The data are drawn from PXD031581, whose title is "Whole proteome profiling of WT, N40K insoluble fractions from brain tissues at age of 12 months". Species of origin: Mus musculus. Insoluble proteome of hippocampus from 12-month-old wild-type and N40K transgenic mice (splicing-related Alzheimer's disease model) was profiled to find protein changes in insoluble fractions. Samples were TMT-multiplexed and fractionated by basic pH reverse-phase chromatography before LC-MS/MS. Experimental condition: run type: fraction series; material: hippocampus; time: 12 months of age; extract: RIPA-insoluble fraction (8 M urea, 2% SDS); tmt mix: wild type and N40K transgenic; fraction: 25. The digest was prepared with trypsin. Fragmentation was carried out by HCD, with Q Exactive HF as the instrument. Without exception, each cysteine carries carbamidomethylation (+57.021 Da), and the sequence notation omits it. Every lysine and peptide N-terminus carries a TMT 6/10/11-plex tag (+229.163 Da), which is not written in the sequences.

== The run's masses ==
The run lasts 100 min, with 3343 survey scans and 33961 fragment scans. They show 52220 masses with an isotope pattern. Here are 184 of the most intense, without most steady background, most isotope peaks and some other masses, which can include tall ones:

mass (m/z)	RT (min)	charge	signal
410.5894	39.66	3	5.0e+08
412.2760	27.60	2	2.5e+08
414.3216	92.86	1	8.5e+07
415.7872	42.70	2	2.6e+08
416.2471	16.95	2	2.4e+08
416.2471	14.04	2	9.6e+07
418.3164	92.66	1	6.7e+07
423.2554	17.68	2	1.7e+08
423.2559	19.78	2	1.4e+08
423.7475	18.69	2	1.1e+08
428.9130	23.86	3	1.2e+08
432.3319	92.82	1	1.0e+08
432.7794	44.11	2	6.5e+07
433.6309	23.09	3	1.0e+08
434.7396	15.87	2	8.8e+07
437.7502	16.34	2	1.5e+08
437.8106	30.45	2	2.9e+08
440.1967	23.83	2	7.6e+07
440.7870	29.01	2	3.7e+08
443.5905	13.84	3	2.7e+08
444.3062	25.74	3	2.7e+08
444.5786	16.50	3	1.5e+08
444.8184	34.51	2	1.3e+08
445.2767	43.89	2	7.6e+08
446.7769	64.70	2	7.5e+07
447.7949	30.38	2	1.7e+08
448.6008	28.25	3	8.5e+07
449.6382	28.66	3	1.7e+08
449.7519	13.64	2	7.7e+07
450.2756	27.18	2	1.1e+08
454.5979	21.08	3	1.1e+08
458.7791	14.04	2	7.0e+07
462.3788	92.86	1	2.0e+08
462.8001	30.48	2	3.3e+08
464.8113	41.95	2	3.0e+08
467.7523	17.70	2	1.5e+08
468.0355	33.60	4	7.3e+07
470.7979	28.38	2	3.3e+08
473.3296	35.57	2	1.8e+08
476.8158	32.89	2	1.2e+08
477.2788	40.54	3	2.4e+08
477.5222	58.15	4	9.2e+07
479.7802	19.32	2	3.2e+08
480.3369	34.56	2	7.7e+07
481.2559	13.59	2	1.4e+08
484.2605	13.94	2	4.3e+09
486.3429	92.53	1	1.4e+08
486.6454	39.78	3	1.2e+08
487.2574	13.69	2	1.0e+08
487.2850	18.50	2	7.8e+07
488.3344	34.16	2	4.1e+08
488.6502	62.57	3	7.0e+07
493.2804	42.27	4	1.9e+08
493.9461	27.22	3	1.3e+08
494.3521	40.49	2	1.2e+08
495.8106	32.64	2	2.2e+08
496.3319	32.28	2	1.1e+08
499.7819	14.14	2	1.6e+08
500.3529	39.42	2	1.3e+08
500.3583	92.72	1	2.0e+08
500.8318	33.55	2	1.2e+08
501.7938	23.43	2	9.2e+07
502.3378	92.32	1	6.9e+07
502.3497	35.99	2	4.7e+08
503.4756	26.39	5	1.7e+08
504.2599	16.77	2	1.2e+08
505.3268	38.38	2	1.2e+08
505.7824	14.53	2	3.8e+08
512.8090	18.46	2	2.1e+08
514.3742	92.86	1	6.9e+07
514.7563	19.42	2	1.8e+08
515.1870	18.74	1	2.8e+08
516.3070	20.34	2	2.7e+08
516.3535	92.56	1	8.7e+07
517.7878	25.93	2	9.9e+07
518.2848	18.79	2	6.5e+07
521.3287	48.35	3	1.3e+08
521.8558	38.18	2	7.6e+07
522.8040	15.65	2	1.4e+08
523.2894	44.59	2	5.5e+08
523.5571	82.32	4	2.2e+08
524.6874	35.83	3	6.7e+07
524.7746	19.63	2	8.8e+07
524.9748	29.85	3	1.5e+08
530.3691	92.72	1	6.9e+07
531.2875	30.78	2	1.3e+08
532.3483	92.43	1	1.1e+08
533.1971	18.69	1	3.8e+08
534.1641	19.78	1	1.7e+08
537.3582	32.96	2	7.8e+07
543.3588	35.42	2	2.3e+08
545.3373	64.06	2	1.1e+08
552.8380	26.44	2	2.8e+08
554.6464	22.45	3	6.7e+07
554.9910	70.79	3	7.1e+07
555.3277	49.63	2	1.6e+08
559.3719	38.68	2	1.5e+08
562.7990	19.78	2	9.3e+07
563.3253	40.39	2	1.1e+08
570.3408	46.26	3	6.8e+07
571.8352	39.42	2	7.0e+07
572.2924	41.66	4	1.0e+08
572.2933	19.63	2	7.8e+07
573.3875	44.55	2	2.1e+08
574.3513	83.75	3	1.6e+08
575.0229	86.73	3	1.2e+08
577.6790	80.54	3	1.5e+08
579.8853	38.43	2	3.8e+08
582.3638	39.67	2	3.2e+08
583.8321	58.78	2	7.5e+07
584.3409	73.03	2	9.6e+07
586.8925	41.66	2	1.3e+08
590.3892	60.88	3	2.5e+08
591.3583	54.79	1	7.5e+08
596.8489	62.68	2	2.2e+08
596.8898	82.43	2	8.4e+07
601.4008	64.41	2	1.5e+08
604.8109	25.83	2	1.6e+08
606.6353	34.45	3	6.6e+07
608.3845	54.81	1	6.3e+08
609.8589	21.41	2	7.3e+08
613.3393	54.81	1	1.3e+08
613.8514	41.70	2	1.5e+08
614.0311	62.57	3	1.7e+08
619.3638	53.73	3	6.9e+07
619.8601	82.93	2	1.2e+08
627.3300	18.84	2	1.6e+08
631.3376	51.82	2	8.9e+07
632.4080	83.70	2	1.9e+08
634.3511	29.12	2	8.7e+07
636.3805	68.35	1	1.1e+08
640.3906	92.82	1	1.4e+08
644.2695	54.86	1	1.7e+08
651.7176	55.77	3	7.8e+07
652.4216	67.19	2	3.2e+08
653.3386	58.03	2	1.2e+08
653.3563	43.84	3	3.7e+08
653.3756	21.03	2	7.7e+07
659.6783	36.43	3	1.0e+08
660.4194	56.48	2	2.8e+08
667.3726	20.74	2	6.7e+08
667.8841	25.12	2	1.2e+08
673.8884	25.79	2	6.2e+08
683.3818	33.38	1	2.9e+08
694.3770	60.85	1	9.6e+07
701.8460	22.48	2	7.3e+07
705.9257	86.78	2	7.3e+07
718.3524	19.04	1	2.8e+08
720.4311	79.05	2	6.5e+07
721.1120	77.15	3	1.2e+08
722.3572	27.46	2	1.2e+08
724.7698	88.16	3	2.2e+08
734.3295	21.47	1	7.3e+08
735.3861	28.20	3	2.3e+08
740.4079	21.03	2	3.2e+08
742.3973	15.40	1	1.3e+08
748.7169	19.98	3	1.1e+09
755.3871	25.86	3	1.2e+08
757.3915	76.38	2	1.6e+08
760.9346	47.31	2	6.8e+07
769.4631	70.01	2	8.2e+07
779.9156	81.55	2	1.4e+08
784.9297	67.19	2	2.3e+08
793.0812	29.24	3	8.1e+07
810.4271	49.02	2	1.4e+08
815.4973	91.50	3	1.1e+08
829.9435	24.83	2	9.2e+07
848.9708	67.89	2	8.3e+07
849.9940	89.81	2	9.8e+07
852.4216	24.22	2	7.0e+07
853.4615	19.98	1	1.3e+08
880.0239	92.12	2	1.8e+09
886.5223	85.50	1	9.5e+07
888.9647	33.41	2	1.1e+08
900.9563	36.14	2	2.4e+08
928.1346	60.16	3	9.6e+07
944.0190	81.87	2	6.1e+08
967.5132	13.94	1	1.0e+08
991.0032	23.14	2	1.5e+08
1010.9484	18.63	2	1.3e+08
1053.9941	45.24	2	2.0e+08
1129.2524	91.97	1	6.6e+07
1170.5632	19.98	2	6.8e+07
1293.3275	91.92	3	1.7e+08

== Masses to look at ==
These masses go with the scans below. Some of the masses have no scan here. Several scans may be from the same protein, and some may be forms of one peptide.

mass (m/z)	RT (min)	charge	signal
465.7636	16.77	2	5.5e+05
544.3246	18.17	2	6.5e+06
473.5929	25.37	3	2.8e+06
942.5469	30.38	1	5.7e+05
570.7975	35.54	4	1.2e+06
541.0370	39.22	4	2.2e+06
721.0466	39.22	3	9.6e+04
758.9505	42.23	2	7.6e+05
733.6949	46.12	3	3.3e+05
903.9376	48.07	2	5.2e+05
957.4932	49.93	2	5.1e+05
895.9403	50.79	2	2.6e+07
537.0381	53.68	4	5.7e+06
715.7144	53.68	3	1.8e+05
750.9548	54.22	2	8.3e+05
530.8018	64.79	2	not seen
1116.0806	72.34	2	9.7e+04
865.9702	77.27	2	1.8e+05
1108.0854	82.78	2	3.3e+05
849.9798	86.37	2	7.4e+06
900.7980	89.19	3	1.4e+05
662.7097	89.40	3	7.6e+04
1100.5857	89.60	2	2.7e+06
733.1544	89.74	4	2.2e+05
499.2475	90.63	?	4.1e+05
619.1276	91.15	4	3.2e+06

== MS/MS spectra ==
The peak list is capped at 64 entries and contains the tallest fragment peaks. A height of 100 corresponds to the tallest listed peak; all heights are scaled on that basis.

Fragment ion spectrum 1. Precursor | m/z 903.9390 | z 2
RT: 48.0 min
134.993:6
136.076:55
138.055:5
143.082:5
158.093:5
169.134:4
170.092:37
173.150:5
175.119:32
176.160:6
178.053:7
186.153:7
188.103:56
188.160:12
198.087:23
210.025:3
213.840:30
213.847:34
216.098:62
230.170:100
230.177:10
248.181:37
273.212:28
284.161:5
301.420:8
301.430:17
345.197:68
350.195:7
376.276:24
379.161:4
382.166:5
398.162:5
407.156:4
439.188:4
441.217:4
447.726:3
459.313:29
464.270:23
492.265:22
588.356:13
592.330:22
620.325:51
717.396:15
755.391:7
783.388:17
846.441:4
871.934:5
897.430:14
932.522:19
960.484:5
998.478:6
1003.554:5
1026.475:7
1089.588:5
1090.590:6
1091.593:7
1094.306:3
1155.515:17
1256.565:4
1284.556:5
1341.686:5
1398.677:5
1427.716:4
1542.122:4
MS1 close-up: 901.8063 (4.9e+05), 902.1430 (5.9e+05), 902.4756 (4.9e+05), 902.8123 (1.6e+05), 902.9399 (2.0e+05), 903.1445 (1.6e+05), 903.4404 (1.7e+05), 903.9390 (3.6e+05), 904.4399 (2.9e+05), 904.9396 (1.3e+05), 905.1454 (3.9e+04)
Fragment assignments: 376.276 y1 +K; 345.197 b1 +D; 492.265 b2 +F; 620.325 b3 +Q; 783.388 b4 +Y; 897.430 b5 +N; 1026.475 b6 +E; 1155.515 b7 +E; 1284.556 b8 +E; 459.313 y2-CH4SO; 588.356 y3-CH4SO; 717.396 y4-CH4SO; 846.441 y5-CH4SO; 960.484 y6-CH4SO; 1398.677 y9-CH4SO; 464.270 a2; 592.330 a3; 755.391 a4; 998.478 a6; 1256.565 a8; 871.934 prec-CH4SO++; 407.156 int YNE; 136.076 immonium Y; 230.170 intact tag
ID: DFQYNEEEM[+15.9949]K
Match confidence: very strong

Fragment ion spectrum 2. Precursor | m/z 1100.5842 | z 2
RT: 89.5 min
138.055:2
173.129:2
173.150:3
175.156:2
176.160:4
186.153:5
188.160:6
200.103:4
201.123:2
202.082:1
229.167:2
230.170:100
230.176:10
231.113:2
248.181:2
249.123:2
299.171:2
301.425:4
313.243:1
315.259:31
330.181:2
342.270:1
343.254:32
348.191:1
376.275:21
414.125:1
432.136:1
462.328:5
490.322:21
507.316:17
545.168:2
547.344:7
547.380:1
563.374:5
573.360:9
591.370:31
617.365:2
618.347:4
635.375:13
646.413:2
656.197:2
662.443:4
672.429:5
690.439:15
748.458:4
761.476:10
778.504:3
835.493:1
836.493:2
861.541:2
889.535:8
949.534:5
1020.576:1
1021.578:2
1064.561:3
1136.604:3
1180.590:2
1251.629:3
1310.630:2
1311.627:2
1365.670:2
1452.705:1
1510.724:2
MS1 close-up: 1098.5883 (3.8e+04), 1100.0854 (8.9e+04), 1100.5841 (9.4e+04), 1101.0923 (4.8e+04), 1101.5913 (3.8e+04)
Fragment assignments: 376.275 y1 +K; 507.316 y2 +M; 635.375 y3 +Q; 748.458 y4 +I; 835.493 y5 +S; 949.534 y6 +N; 1064.561 y7 +D; 1310.630 y9 +MD; 343.254 b1 +I; 490.322 b2 +F; 591.370 b3 +T; 690.439 b4 +V; 761.476 b5 +A; 889.535 b6 +Q; 1020.576 b7 +M; 617.365 y3-H2O; 618.347 y3-NH3; 573.360 b3-H2O; 672.429 b4-H2O; 315.259 a1; 462.328 a2; 563.374 a3; 662.443 a4; 861.541 a6; 173.129 int TV-CO; 200.103 int AQ; 201.123 int TV; 202.082 int NS; 231.113 int FT-H2O; 249.123 int FT; 299.171 int VAQ; 330.181 int FTV-H2O; 348.191 int FTV; 432.136 int DDNS; 230.170 intact tag; 836.493 y5 iso1; 1021.578 b7 iso1; 1311.627 y9 iso1
ID: IFTVAQMDDNSIQMK selected as M+1
Match confidence: very strong

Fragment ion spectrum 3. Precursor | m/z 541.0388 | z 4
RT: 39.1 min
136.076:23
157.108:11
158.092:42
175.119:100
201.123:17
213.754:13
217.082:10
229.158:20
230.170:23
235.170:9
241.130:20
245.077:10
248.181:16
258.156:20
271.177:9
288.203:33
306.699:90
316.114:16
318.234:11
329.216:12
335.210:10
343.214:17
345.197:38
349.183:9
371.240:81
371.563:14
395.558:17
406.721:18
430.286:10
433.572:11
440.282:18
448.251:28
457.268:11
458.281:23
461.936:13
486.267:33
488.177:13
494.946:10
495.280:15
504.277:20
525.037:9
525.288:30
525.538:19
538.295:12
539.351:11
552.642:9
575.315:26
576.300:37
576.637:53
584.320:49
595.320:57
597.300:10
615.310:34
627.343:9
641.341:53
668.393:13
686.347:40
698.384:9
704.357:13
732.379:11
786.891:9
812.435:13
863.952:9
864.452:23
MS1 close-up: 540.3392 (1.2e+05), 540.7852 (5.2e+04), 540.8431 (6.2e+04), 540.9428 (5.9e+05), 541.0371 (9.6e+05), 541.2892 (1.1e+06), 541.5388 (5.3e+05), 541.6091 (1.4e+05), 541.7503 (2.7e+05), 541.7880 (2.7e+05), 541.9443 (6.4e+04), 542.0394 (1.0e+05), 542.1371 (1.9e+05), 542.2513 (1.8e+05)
Fragment assignments: 175.119 y1 +R; 229.158 b2++ +AR; 343.214 b4++ +VE; 457.268 b6++ +VE; 395.558 b8+++ +RD; 433.572 b9+++ +N; 494.946 b11+++ +LA; 863.952 b13++ +ED; 576.300 b13+++; 157.108 y1-H2O; 158.092 y1-NH3; 258.156 y2-CH4SO; 371.240 y3-CH4SO; 486.267 y4-CH4SO; 615.310 y5-CH4SO; 686.347 y6-CH4SO; 440.282 b2-NH3; 539.351 b3-NH3; 668.393 b4-NH3; 584.320 b8-NH3++; 641.341 b9-NH3++; 525.037 prec-CH4SO++++; 316.114 int AED; 230.170 intact tag; 495.280 b11+++ iso1; 576.637 b13+++ iso1
ID: ARVEVERDNLAEDIM[+15.9949]R
Match confidence: very strong

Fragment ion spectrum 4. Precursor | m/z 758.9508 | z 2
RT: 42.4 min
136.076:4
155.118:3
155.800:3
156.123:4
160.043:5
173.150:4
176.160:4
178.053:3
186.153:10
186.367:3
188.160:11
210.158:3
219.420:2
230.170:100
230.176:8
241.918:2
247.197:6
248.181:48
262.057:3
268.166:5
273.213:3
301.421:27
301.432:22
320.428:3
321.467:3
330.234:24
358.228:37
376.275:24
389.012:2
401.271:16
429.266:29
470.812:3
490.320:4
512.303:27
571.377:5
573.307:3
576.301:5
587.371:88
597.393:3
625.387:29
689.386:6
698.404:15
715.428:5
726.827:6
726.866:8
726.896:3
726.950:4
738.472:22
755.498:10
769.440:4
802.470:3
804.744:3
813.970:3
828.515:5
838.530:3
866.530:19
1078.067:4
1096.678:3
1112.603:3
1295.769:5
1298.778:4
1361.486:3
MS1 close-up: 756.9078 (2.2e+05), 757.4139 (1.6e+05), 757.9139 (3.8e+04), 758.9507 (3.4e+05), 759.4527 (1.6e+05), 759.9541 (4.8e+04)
Fragment assignments: 376.275 y1 +K; 490.320 y2 +N; 587.371 y3 +P; 715.428 y4 +Q; 828.515 y5 +L; 358.228 b1 +Q; 429.266 b2 +A; 576.301 b3 +M[+15.9949]; 689.386 b4 +L; 802.470 b5 +L; 698.404 y4-NH3; 512.303 b3-CH4SO; 625.387 b4-CH4SO; 738.472 b5-CH4SO; 866.530 b6-CH4SO; 330.234 a1; 401.271 a2; 726.950 prec-CH4SO++; 230.170 intact tag
ID: QAM[+15.9949]LLQPNK
Match confidence: very strong

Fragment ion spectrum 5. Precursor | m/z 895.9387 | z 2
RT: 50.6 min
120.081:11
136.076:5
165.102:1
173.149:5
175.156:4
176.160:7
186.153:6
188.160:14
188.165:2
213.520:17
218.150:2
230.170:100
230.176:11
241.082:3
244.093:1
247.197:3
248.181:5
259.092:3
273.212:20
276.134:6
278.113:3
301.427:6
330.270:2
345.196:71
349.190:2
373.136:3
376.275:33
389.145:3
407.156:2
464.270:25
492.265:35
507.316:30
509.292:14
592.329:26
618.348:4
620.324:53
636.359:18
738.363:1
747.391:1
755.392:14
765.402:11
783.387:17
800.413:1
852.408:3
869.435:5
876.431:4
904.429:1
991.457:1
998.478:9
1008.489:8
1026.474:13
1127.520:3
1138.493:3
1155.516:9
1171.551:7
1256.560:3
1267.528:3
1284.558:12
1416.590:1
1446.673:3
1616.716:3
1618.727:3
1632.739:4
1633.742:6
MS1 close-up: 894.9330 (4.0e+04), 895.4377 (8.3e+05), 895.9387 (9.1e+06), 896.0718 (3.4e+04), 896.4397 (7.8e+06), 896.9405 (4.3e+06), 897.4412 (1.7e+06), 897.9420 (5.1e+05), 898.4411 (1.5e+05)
Relative to scan 1, the neutral mass is about 16.00 Da lighter. Recurring here: that scan's b1, b2, b3, b4, b6, b7, b8 and y1.
Fragment assignments: 376.275 y1 +K; 507.316 y2 +M; 636.359 y3 +E; 765.402 y4 +E; 1008.489 y6 +NE; 1171.551 y7 +Y; 1446.673 y9 +FQ; 345.196 b1 +D; 492.265 b2 +F; 620.324 b3 +Q; 783.387 b4 +Y; 1026.474 b6 +NE; 1155.516 b7 +E; 1284.558 b8 +E; 618.348 y3-H2O; 747.391 y4-H2O; 876.431 y5-H2O; 991.457 y6-NH3; 1138.493 b7-NH3; 1267.528 b8-NH3; 464.270 a2; 592.329 a3; 755.392 a4; 998.478 a6; 1127.520 a7; 1256.560 a8; 241.082 int EE-H2O; 244.093 int NE; 259.092 int EE; 276.134 int FQ; 278.113 int YN; 373.136 int NEE; 389.145 int YNE-H2O; 407.156 int YNE; 120.081 immonium F; 136.076 immonium Y; 230.170 intact tag
ID: DFQYNEEEMK
Match confidence: very strong

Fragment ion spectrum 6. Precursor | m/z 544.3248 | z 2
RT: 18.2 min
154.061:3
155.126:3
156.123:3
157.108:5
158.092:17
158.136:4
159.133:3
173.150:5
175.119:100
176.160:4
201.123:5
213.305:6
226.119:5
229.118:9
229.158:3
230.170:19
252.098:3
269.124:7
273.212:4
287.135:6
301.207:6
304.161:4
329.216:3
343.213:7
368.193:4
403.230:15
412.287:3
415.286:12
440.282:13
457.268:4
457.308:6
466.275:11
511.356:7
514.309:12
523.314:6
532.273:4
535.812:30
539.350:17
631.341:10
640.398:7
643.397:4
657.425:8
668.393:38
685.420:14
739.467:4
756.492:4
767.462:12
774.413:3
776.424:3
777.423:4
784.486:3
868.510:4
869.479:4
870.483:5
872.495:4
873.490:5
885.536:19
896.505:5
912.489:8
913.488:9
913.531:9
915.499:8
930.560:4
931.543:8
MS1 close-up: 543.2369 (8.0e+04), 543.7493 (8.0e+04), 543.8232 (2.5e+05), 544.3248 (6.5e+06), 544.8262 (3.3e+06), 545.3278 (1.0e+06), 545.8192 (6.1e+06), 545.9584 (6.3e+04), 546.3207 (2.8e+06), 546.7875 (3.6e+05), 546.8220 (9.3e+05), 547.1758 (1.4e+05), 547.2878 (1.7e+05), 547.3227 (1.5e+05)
Compared with scan 3, the neutral mass is about 1073.49 Da lighter. The peaks in common include that scan's b4++, b6++ and y1.
Fragment assignments: 175.119 y1 +R; 304.161 y2 +E; 403.230 y3 +V; 532.273 y4 +E; 631.341 y5 +V; 301.207 b1 +A; 457.308 b2 +R; 685.420 b4 +VE; 343.213 b4++; 784.486 b5 +V; 913.531 b6 +E; 457.268 b6++; 157.108 y1-H2O; 158.092 y1-NH3; 287.135 y2-NH3; 440.282 b2-NH3; 539.350 b3-NH3; 668.393 b4-NH3; 767.462 b5-NH3; 896.505 b6-NH3; 273.212 a1; 657.425 a4; 756.492 a5; 885.536 a6; 535.812 prec-NH3++; 201.123 int VE-CO; 229.118 int VE; 230.170 intact tag
ID: ARVEVER
Match confidence: very strong

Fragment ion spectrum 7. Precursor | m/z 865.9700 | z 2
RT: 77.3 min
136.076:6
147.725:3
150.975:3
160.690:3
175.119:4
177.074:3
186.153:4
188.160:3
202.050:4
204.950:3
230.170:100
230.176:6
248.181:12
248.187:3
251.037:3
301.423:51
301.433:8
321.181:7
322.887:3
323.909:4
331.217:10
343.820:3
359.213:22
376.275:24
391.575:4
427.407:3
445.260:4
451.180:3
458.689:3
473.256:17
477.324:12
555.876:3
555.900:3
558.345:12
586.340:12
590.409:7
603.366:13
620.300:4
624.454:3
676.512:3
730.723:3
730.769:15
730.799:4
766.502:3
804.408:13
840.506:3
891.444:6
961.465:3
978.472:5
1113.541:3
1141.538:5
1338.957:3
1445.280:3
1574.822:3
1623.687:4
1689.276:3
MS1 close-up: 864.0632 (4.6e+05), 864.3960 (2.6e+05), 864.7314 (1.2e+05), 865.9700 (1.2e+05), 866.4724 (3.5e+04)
Fragment assignments: 376.275 y1 +K; 477.324 y2 +T; 590.409 y3 +L; 840.506 y5 +SY; 359.213 b1 +E; 473.256 b2 +N; 586.340 b3 +L; 804.408 b4 +W[+31.9898]; 891.444 b5 +S; 978.472 b6 +S; 1141.538 b7 +Y; 331.217 a1; 445.260 a2; 558.345 a3; 1113.541 a7; 136.076 immonium Y; 230.170 intact tag
ID: ENLW[+31.9898]SSYLTK
Match confidence: strong

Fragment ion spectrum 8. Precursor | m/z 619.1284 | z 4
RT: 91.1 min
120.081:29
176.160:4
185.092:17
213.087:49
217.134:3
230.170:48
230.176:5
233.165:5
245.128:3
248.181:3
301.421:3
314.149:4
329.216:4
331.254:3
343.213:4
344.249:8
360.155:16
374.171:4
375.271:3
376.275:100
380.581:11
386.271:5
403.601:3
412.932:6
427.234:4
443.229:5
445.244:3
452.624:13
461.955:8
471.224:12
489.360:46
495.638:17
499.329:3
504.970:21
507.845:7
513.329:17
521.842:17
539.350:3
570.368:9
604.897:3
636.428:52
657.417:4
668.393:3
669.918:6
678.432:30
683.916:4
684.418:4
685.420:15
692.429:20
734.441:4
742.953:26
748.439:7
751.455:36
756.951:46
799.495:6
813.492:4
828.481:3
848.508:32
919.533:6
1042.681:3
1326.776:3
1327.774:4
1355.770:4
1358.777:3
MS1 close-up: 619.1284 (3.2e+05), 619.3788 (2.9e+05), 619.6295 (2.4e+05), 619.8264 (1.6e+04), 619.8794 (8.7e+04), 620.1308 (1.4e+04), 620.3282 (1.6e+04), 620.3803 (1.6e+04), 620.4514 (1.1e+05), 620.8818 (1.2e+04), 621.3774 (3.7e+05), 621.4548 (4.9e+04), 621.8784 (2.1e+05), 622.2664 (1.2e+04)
Fragment assignments: 376.275 y1 +K; 489.360 y2 +I; 636.428 y3 +F; 751.455 y4 +D; 848.508 y5 +P; 386.271 b1 +R; 685.420 b4 +GIE; 343.213 b4++; 1042.681 b5 +K; 521.842 b5++; 570.368 b6++ +P; 380.581 b6+++; 412.932 b7+++ +P; 692.429 b8++ +F; 461.955 b8+++; 756.951 b9++ +E; 504.970 b9+++; 813.492 b10++ +L; 919.533 b12++ +PD; 539.350 b3-NH3; 668.393 b4-NH3; 513.329 b5-NH3++; 683.916 b8-NH3++; 748.439 b9-NH3++; 185.092 int PD-CO; 213.087 int PD; 217.134 int PF-CO; 245.128 int PF; 360.155 int PDF; 374.171 int PFE; 471.224 int PPFE; 657.417 int GIEK; 120.081 immonium F; 230.170 intact tag; 684.418 b8-NH3++ iso1
ID: RGIEKPPFELPDFIK
Match confidence: very strong

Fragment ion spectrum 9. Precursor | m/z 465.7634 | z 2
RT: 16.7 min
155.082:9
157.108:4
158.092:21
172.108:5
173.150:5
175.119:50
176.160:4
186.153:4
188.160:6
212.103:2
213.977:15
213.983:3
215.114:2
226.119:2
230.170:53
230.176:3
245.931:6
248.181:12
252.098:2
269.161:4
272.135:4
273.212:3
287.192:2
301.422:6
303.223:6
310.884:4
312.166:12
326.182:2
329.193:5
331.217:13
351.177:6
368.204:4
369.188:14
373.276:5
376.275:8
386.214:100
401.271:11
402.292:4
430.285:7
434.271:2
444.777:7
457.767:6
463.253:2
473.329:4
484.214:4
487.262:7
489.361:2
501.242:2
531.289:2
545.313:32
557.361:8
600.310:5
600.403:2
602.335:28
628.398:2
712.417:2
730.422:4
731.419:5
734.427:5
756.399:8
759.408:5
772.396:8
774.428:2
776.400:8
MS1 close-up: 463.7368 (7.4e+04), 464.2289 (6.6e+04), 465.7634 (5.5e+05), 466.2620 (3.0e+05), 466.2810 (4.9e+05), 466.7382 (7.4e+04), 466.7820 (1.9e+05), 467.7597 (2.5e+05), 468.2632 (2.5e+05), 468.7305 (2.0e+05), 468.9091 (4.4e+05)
Fragment assignments: 175.119 y1 +R; 329.193 y3 +PG; 386.214 y4 +G; 501.242 y5 +D; 600.310 y6 +V; 331.217 b1 +T; 430.285 b2 +V; 545.313 b3 +D; 602.335 b4 +G; 157.108 y1-H2O; 158.092 y1-NH3; 215.114 y2-NH3; 312.166 y3-NH3; 368.204 y4-H2O; 369.188 y4-NH3; 484.214 y5-NH3; 303.223 a1; 402.292 a2; 155.082 int GP; 212.103 int GPG; 230.170 intact tag
ID: TVDGPGR
Match confidence: strong

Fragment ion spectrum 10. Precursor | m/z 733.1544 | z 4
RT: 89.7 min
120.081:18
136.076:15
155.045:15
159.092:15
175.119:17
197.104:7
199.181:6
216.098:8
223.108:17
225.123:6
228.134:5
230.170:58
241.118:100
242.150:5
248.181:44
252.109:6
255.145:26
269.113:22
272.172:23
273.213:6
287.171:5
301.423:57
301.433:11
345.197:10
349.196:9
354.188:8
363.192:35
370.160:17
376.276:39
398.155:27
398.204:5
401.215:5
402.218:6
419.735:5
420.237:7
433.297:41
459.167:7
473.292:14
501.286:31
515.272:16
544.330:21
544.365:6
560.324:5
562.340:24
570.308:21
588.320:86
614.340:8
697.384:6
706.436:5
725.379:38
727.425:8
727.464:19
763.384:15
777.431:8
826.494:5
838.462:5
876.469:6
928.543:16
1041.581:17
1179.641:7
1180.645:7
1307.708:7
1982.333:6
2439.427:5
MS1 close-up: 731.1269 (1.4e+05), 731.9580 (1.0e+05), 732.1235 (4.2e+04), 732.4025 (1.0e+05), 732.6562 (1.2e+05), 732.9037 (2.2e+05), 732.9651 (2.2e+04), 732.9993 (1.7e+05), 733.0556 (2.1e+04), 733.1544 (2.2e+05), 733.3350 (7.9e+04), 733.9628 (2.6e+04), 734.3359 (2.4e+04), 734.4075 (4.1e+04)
Fragment assignments: 175.119 y1 +R; 272.172 y2 +P; 515.272 y4 +GW; 614.340 y5 +V; 727.425 y6 +L; 826.494 y7 +V; 1041.581 y9 +NT; 345.197 b1 +D; 402.218 b2 +G; 501.286 b3 +V; 588.320 b4 +S; 725.379 b5 +H; 363.192 b5++; 838.462 b6 +L; 419.735 b6++; 697.384 b12++; 255.145 y2-NH3; 570.308 b4-H2O; 354.188 b5-H2O++; 473.292 a3; 560.324 a4; 228.134 int GGL; 159.092 immonium W; 230.170 intact tag; 420.237 b6++ iso1
ID: DGVSHLIQSGGLGGLQHNTVLVGWPR selected as M+3
Match confidence: very strong

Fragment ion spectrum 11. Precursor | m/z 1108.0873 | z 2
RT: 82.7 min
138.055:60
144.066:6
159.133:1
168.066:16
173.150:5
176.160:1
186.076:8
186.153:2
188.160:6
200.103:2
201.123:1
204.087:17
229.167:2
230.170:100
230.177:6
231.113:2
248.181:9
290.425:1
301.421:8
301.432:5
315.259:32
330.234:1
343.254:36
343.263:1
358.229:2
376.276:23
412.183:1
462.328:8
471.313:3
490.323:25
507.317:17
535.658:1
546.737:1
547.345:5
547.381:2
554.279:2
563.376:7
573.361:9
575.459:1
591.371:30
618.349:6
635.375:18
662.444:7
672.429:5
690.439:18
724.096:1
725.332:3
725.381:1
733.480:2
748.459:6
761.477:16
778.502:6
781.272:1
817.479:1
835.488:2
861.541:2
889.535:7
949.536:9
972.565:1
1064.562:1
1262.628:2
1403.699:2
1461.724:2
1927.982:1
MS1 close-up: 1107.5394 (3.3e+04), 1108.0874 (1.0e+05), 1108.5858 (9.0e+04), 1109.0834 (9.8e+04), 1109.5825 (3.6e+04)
Fragment assignments: 376.276 y1 +K; 507.317 y2 +M; 635.375 y3 +Q; 748.459 y4 +I; 835.488 y5 +S; 949.536 y6 +N; 1064.562 y7 +D; 343.254 b1 +I; 490.323 b2 +F; 591.371 b3 +T; 690.439 b4 +V; 761.477 b5 +A; 889.535 b6 +Q; 618.349 y3-NH3; 817.479 y5-H2O; 1262.628 y9-CH4SO; 1461.724 y11-CH4SO; 573.361 b3-H2O; 672.429 b4-H2O; 1403.699 b11-CH4SO; 315.259 a1; 462.328 a2; 563.376 a3; 662.444 a4; 733.480 a5; 861.541 a6; 200.103 int AQ; 201.123 int TV; 230.170 intact tag
ID: IFTVAQM[+15.9949]DDNSIQMK
Match confidence: strong

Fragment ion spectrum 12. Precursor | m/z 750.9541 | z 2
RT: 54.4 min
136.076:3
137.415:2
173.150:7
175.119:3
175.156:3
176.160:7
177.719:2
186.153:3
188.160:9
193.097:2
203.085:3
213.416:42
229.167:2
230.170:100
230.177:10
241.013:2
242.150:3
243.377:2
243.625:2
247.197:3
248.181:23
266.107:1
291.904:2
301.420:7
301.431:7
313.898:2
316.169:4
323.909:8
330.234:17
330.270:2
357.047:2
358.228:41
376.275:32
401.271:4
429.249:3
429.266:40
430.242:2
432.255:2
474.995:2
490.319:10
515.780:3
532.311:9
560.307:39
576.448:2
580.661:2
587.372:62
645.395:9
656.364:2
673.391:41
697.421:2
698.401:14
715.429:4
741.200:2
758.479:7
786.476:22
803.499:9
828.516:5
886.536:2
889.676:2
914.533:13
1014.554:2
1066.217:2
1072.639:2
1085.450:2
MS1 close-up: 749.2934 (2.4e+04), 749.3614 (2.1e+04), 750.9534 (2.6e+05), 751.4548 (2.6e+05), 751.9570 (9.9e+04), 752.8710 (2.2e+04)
Compared with scan 4, this peptide measures about 15.99 Da lighter. Recurring here: that scan's b1, b2, y1, y2, y3, y4 and y5. Shifted by that mass: that scan's b3 to 560.307, b4 to 673.391, b5 to 786.476.
Fragment assignments: 376.275 y1 +K; 490.319 y2 +N; 587.372 y3 +P; 715.429 y4 +Q; 828.516 y5 +L; 1072.639 y7 +ML; 358.228 b1 +Q; 429.266 b2 +A; 560.307 b3 +M; 673.391 b4 +L; 786.476 b5 +L; 914.533 b6 +Q; 697.421 y4-H2O; 698.401 y4-NH3; 656.364 b4-NH3; 330.234 a1; 401.271 a2; 532.311 a3; 645.395 a4; 758.479 a5; 886.536 a6; 203.085 int AM; 242.150 int LQ; 316.169 int AML; 230.170 intact tag
ID: QAMLLQPNK
Match confidence: very strong

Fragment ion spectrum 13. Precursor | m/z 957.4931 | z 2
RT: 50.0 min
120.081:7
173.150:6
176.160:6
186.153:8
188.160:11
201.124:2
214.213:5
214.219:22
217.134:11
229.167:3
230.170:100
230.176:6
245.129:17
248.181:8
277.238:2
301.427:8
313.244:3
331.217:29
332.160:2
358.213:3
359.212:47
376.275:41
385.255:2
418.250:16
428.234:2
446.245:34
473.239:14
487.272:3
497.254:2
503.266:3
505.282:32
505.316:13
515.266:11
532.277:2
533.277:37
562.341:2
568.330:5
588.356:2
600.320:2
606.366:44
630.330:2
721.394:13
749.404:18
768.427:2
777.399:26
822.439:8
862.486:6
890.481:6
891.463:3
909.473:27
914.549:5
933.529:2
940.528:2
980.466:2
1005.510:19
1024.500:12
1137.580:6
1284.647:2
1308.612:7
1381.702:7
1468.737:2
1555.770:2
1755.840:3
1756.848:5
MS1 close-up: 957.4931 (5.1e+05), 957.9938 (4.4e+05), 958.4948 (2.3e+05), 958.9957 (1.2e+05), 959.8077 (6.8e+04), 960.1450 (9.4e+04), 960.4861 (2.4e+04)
Fragment assignments: 376.275 y1 +K; 505.316 y2 +E; 606.366 y3 +T; 721.394 y4 +D; 822.439 y5 +T; 909.473 y6 +S; 1024.500 y7 +N[+0.9840]; 1137.580 y8 +I; 1284.647 y9 +F; 1381.702 y10 +P; 1468.737 y11 +S; 1555.770 y12 +S; 359.212 b1 +E; 446.245 b2 +S; 533.277 b3 +S; 630.330 b4 +P; 777.399 b5 +F; 890.481 b6 +I; 1005.510 b7 +N[+0.9840]; 1308.612 b10 +STD; 588.356 y3-H2O; 891.463 y6-H2O; 428.234 b2-H2O; 515.266 b3-H2O; 331.217 a1; 418.250 a2; 505.282 a3; 749.404 a5; 862.486 a6; 217.134 int PF-CO; 245.129 int PF; 332.160 int SPF; 358.213 int PFI; 473.239 int PFIN[+0.9840]; 120.081 immonium F; 230.170 intact tag
ID: ESSPFIN[+0.9840]STDTEK
Match confidence: very strong

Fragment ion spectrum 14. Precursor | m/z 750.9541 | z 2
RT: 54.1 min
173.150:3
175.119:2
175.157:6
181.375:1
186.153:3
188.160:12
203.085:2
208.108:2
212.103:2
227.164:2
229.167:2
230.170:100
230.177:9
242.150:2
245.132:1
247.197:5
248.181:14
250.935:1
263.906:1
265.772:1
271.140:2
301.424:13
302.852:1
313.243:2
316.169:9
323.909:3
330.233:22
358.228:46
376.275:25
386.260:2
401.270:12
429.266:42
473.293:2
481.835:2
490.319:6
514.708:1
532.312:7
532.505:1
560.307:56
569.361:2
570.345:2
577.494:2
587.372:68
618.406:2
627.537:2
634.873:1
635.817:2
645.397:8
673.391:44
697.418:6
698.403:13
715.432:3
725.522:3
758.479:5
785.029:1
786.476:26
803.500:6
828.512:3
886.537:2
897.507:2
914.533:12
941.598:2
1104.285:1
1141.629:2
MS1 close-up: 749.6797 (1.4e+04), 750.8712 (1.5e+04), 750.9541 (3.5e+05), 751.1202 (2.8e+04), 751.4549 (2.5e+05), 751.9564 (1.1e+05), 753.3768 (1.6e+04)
The same precursor as scan 12 and at about the same time. Shared peaks include scan 12's b4, b5, b6, y1, y2, y3, y4 and y5.
Fragment assignments: 376.275 y1 +K; 490.319 y2 +N; 587.372 y3 +P; 715.432 y4 +Q; 828.512 y5 +L; 941.598 y6 +L; 358.228 b1 +Q; 429.266 b2 +A; 560.307 b3 +M; 673.391 b4 +L; 786.476 b5 +L; 914.533 b6 +Q; 473.293 y2-NH3; 569.361 y3-H2O; 570.345 y3-NH3; 697.418 y4-H2O; 698.403 y4-NH3; 897.507 b6-NH3; 330.233 a1; 401.270 a2; 532.312 a3; 645.397 a4; 758.479 a5; 886.537 a6; 203.085 int AM; 212.103 int PN; 242.150 int LQ; 245.132 int ML; 316.169 int AML; 230.170 intact tag
ID: QAMLLQPNK
Match confidence: very strong

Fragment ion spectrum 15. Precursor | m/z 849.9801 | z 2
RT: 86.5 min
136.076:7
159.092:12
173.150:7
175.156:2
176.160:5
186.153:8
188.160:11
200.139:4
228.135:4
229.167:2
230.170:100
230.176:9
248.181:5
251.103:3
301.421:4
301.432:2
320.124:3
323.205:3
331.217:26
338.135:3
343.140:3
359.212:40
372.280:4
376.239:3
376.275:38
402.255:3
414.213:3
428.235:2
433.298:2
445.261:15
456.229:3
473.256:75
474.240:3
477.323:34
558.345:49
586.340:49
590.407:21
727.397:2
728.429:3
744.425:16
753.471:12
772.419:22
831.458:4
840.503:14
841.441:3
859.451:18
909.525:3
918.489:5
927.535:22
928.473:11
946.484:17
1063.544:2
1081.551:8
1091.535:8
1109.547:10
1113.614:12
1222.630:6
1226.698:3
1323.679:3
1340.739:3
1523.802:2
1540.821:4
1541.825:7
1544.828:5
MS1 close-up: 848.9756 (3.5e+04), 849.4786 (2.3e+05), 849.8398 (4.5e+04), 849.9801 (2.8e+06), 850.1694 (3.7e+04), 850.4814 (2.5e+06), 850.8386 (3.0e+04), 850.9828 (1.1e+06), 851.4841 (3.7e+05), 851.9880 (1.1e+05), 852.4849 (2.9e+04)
Relative to scan 7, the neutral mass is about 31.98 Da lighter. Recurring here: scan 7's b1, b2, b3, y1, y2, y3 and y5. Shifted by that mass: scan 7's b4 to 772.419, b5 to 859.451, b6 to 946.484, b7 to 1109.547.
Fragment assignments: 376.275 y1 +K; 477.323 y2 +T; 590.407 y3 +L; 753.471 y4 +Y; 840.503 y5 +S; 927.535 y6 +S; 1113.614 y7 +W; 1226.698 y8 +L; 1340.739 y9 +N; 359.212 b1 +E; 473.256 b2 +N; 586.340 b3 +L; 772.419 b4 +W; 859.451 b5 +S; 946.484 b6 +S; 1109.547 b7 +Y; 1222.630 b8 +L; 1323.679 b9 +T; 909.525 y6-H2O; 456.229 b2-NH3; 841.441 b5-H2O; 928.473 b6-H2O; 1091.535 b7-H2O; 331.217 a1; 445.261 a2; 558.345 a3; 744.425 a4; 831.458 a5; 918.489 a6; 1081.551 a7; 200.139 int NL-CO; 228.135 int NL; 251.103 int SY; 320.124 int SSY-H2O; 338.135 int SSY; 414.213 int NLW; 136.076 immonium Y; 159.092 immonium W; 230.170 intact tag
ID: ENLWSSYLTK
Match confidence: very strong

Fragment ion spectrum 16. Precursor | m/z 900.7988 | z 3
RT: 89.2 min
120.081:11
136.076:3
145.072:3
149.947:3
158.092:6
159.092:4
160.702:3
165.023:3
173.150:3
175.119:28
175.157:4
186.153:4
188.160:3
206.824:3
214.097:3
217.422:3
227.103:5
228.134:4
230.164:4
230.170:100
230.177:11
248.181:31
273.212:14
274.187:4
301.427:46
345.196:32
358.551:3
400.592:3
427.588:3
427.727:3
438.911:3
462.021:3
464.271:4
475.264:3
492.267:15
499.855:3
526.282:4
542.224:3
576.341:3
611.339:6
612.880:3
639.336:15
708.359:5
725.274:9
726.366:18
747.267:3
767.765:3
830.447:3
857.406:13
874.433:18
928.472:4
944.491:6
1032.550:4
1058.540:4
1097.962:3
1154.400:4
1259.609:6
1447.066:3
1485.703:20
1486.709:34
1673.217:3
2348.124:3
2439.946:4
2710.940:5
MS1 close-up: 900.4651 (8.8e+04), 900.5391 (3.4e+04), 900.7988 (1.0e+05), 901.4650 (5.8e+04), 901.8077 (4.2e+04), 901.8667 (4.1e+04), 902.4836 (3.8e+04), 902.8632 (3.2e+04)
Fragment assignments: 175.119 y1 +R; 274.187 y2 +V; 475.264 y4 +SN; 830.447 y7 +LNQ; 944.491 y8 +N; 1259.609 y10 +WE; 1485.703 y12 +PE; 345.196 b1 +D; 492.267 b2 +F; 639.336 b3 +F; 726.366 b4 +S; 857.406 b5 +M; 158.092 y1-NH3; 708.359 b4-H2O; 464.271 a2; 611.339 a3; 542.224 int PEWE; 576.341 int SMK; 120.081 immonium F; 159.092 immonium W; 230.170 intact tag; 1486.709 y12 iso1
ID: DFFSMKPEWENLNQSNVR selected as M+1
Match confidence: very strong

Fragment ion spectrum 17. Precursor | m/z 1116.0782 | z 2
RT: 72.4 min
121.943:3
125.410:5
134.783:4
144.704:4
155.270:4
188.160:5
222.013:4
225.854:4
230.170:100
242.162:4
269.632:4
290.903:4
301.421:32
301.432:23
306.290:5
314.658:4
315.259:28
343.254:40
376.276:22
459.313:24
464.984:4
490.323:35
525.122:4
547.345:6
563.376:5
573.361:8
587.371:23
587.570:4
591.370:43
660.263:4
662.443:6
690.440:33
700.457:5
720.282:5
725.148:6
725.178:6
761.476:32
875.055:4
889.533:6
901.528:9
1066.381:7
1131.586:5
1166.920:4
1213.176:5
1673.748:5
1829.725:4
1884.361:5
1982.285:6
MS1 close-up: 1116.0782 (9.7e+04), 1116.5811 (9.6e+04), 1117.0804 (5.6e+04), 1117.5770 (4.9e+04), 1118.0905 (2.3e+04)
Relative to scan 11, this peptide measures about 15.98 Da heavier. Shared peaks include that scan's b1, b2, b3, b4, b5, b6 and y1.
Fragment assignments: 376.276 y1 +K; 343.254 b1 +I; 490.323 b2 +F; 591.370 b3 +T; 690.440 b4 +V; 761.476 b5 +A; 889.533 b6 +Q; 459.313 y2-CH4SO; 587.371 y3-CH4SO; 700.457 y4-CH4SO; 901.528 y6-CH4SO; 1131.586 y8-CH4SO; 573.361 b3-H2O; 315.259 a1; 563.376 a3; 662.443 a4; 230.170 intact tag
ID: IFTVAQM[+15.9949]DDNSIQM[+15.9949]K
Match confidence: very strong

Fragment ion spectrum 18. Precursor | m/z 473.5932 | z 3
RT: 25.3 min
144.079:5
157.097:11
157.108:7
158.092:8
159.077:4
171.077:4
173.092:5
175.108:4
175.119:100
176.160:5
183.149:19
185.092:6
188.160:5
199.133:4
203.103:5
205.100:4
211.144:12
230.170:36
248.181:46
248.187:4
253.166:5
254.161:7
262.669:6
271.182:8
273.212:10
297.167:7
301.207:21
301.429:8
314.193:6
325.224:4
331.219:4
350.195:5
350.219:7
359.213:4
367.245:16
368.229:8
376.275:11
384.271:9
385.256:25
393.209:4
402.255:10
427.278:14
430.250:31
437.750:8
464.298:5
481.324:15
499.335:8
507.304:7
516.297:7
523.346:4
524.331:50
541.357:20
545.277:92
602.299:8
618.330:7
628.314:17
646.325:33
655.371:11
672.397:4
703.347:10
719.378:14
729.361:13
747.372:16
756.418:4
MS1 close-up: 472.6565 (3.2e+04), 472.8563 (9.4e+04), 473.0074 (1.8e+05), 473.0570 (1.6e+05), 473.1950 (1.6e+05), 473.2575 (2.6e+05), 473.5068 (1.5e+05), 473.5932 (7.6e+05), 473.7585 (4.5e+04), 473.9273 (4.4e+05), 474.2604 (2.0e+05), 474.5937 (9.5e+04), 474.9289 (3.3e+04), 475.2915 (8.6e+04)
Fragment assignments: 175.119 y1 +R; 331.219 y2 +R; 541.357 y4 +PI; 271.182 y4++; 672.397 y5 +M; 437.750 y7++ +TT; 301.207 b1 +A; 430.250 b2 +E; 545.277 b3 +D; 646.325 b4 +T; 747.372 b5 +T; 157.108 y1-H2O; 158.092 y1-NH3; 314.193 y2-NH3; 427.278 y3-NH3; 523.346 y4-H2O; 524.331 y4-NH3; 262.669 y4-NH3++; 655.371 y5-NH3; 756.418 y6-NH3; 628.314 b4-H2O; 729.361 b5-H2O; 273.212 a1; 402.255 a2; 618.330 a4; 719.378 a5; 175.108 int TT-CO; 183.149 int PI-CO; 185.092 int TT-H2O; 203.103 int TT; 211.144 int PI; 367.245 int PIR; 230.170 intact tag
ID: AEDTTMPIRR
Match confidence: very strong

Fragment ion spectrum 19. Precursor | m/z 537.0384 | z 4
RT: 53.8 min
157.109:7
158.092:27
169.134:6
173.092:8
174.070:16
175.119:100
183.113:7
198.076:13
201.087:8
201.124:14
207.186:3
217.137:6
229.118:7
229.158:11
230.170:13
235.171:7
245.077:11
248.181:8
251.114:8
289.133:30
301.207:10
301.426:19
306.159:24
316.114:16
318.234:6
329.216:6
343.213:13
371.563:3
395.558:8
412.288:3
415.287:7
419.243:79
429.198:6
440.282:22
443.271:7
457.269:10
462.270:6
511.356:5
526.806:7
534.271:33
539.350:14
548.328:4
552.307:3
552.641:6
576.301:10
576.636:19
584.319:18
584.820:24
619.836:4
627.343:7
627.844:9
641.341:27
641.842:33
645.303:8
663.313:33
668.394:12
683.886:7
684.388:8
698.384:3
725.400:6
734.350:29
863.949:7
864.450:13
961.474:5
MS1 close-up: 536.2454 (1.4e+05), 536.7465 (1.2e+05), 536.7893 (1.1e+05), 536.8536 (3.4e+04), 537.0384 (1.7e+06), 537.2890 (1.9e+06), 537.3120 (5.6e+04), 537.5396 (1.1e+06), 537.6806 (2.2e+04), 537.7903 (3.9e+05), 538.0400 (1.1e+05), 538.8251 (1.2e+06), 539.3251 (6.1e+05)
Against scan 3, this peptide measures about 16.00 Da lighter. Recurring here: that scan's b2++, b4++, b6++, b8+++, b13++, b13+++ and y1.
Fragment assignments: 175.119 y1 +R; 306.159 y2 +M; 419.243 y3 +I; 534.271 y4 +D; 663.313 y5 +E; 734.350 y6 +A; 961.474 y8 +NL; 301.207 b1 +A; 229.158 b2++ +R; 343.213 b4++ +VE; 457.269 b6++ +VE; 395.558 b8+++ +RD; 863.949 b13++; 576.301 b13+++; 157.109 y1-H2O; 158.092 y1-NH3; 289.133 y2-NH3; 645.303 y5-H2O; 440.282 b2-NH3; 539.350 b3-NH3; 668.394 b4-NH3; 526.806 b7-NH3++; 584.319 b8-NH3++; 641.341 b9-NH3++; 173.092 int AE-CO; 201.087 int AE; 201.124 int VE-CO; 229.118 int VE; 245.077 int ED; 316.114 int AED; 429.198 int LAED; 230.170 intact tag; 576.636 b13+++ iso1; 584.820 b8-NH3++ iso1; 641.842 b9-NH3++ iso1; 864.450 b13++ iso1
ID: ARVEVERDNLAEDIMR
Match confidence: very strong

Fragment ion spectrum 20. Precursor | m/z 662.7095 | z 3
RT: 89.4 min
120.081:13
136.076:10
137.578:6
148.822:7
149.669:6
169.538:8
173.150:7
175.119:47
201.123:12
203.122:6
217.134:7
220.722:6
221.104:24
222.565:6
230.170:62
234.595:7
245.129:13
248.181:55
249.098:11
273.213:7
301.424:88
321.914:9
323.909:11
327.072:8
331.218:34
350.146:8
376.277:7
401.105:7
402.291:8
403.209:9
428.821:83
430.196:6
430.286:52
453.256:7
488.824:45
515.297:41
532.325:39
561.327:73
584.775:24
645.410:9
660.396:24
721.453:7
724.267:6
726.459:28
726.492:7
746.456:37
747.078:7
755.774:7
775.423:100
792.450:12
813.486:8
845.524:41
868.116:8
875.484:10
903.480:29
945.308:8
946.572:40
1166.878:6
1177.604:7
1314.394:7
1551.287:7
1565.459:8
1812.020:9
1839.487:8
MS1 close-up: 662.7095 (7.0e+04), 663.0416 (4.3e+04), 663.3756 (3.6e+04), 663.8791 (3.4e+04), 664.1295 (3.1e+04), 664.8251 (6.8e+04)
Fragment assignments: 175.119 y1 +R; 532.325 y4 +PFL; 645.410 y5 +L; 746.456 y6 +T; 845.524 y7 +V; 946.572 y8 +T; 331.218 b1 +T; 430.286 b2 +V; 561.327 b3 +M; 660.396 b4 +V; 775.423 b5 +D; 903.480 b6 +Q; 515.297 y4-NH3; 402.291 a2; 875.484 a6; 201.123 int TV; 217.134 int PF-CO; 245.129 int PF; 120.081 immonium F; 230.170 intact tag
ID: TVMVDQHTVTLPFLR
Match confidence: very strong

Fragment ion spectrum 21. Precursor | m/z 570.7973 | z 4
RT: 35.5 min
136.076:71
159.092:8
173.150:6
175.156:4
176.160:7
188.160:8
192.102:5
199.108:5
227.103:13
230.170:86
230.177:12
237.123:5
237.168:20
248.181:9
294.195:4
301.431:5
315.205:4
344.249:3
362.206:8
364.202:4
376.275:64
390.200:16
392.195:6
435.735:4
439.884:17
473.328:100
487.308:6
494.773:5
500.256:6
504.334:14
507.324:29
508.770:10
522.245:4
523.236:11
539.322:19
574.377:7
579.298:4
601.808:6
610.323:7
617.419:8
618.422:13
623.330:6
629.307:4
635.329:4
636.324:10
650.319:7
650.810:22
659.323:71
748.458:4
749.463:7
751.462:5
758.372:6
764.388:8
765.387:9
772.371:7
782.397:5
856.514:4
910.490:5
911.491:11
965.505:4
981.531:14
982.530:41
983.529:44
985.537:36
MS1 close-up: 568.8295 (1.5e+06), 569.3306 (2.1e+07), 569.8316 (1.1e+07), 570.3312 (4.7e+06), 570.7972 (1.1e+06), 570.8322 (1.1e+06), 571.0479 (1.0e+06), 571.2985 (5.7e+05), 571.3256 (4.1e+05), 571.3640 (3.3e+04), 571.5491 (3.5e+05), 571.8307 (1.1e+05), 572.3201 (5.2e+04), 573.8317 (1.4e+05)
Fragment assignments: 376.275 y1 +K; 473.328 y2 +P; 237.168 y2++; 574.377 y3 +T; 315.205 b3++ +RSR; 508.770 b6++ +EEE; 601.808 b7++ +W; 659.323 b8++ +D; 439.884 b8+++; 772.371 b10++ +PE; 435.735 b5-NH3++; 500.256 b6-NH3++; 650.319 b8-H2O++; 650.810 b8-NH3++; 199.108 int TP; 227.103 int PE; 136.076 immonium Y; 159.092 immonium W; 230.170 intact tag
ID: RSREEEWDPEYTPK
Match confidence: very strong

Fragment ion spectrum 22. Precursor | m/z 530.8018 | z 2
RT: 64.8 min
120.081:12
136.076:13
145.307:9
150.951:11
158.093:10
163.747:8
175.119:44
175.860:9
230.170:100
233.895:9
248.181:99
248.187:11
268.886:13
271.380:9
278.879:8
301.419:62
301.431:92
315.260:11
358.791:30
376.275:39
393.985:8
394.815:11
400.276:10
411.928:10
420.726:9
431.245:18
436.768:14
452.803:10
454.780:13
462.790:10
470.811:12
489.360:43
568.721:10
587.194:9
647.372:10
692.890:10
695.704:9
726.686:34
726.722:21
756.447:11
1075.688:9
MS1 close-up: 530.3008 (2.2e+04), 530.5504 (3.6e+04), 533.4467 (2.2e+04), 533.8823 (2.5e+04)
Fragment assignments: none
ID: not identified

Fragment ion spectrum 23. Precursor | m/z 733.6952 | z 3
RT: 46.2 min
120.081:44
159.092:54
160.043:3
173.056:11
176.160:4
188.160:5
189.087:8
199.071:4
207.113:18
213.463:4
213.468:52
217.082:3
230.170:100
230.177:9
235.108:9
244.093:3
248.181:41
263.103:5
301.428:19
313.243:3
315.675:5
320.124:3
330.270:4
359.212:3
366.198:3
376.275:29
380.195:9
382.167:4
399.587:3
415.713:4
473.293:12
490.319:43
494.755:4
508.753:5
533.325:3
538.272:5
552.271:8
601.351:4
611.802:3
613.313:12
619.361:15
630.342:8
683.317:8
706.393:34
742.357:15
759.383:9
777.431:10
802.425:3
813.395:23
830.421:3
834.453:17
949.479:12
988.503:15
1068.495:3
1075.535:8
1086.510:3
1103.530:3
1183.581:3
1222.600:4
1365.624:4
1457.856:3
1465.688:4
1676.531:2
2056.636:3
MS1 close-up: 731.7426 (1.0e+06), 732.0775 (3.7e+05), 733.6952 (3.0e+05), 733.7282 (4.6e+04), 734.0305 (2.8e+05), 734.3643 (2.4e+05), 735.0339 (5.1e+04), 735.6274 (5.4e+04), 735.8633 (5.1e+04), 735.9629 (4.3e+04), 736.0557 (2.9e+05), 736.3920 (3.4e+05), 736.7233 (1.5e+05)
Fragment assignments: 376.275 y1 +K; 490.319 y2 +N; 619.361 y3 +E; 706.393 y4 +S; 777.431 y5 +A; 834.453 y6 +G; 949.479 y7 +D; 1183.581 y9 +SF; 359.212 b1 +E; 630.342 b3 +RD; 315.675 b3++; 759.383 b4 +E; 380.195 b4++; 830.421 b5 +A; 415.713 b5++; 508.753 b6++ +W; 1103.530 b7 +S; 552.271 b7++; 1365.624 b9 +FD; 683.317 b9++; 473.293 y2-NH3; 601.351 y3-H2O; 613.313 b3-NH3; 742.357 b4-NH3; 813.395 b5-NH3; 1086.510 b7-NH3; 802.425 a5; 1075.535 a7; 173.056 int DG; 189.087 int SE-CO; 199.071 int SE-H2O; 207.113 int SF-CO; 217.082 int SE; 235.108 int SF; 244.093 int EN; 263.103 int FD; 320.124 int FDG; 120.081 immonium F; 159.092 immonium W; 230.170 intact tag
ID: ERDEAWSFDGASENK
Match confidence: very strong

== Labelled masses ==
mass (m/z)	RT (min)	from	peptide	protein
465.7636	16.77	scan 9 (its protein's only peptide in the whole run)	TVDGPGR	Pcsk6 (rests on one peptide)
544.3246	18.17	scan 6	ARVEVER	Vim
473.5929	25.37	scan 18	AEDTTMPIRR	Hp1bp3
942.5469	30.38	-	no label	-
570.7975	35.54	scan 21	RSREEEWDPEYTPK	Thrap3
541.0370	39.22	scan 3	ARVEVERDNLAEDIM[+15.9949]R	Vim
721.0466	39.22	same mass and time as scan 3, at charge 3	ARVEVERDNLAEDIM[+15.9949]R	Vim
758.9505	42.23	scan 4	QAM[+15.9949]LLQPNK	Atp6v1c1
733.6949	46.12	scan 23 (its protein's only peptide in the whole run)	ERDEAWSFDGASENK	Phactr3 (rests on one peptide)
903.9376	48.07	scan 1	DFQYNEEEM[+15.9949]K	Atp6v1c1
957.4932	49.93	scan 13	ESSPFIN[+0.9840]STDTEK	Slc12a5
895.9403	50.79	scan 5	DFQYNEEEMK	Atp6v1c1
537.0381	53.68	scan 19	ARVEVERDNLAEDIMR	Vim
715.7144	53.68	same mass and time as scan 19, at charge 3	ARVEVERDNLAEDIMR	Vim
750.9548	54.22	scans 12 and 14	QAMLLQPNK	Atp6v1c1
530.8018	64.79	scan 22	no label	-
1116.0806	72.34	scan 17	IFTVAQM[+15.9949]DDNSIQM[+15.9949]K	Slc12a5 (or a close relative)
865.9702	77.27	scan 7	ENLW[+31.9898]SSYLTK	Slc12a5
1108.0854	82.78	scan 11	IFTVAQM[+15.9949]DDNSIQMK	Slc12a5 (or a close relative)
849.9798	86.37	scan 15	ENLWSSYLTK	Slc12a5
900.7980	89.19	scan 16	DFFSMKPEWENLNQSNVR selected as M+1	Slc12a5
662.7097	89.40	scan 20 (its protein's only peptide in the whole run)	TVMVDQHTVTLPFLR	Kcp (rests on one peptide)
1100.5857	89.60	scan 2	IFTVAQMDDNSIQMK selected as M+1	Slc12a5 (or a close relative)
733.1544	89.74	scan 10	DGVSHLIQSGGLGGLQHNTVLVGWPR selected as M+3	Slc12a5
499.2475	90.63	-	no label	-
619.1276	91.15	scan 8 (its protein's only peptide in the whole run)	RGIEKPPFELPDFIK	Sf3b2 (rests on one peptide)

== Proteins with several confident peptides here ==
- Scans 1, 4, 5, 12 and 14: 2 peptides of V-type proton ATPase subunit C 1 (Atp6v1c1, Q9Z1G3). These scans cover residues 250-259 and 317-325 of its 382 residues.
- Scans 2, 7, 10, 11, 13, 15, 16 and 17: 5 peptides of Solute carrier family 12 member 5 (Slc12a5, Q91V14). These scans cover residues 47-59, 379-388, 775-800, 881-895 and 1053-1070 of its 1138 residues. 1 of the peptides could also come from a close relative.
- Scans 3, 6 and 19: 2 peptides of Vimentin (Vim, P20152). These scans cover residues 169-184 of its 466 residues.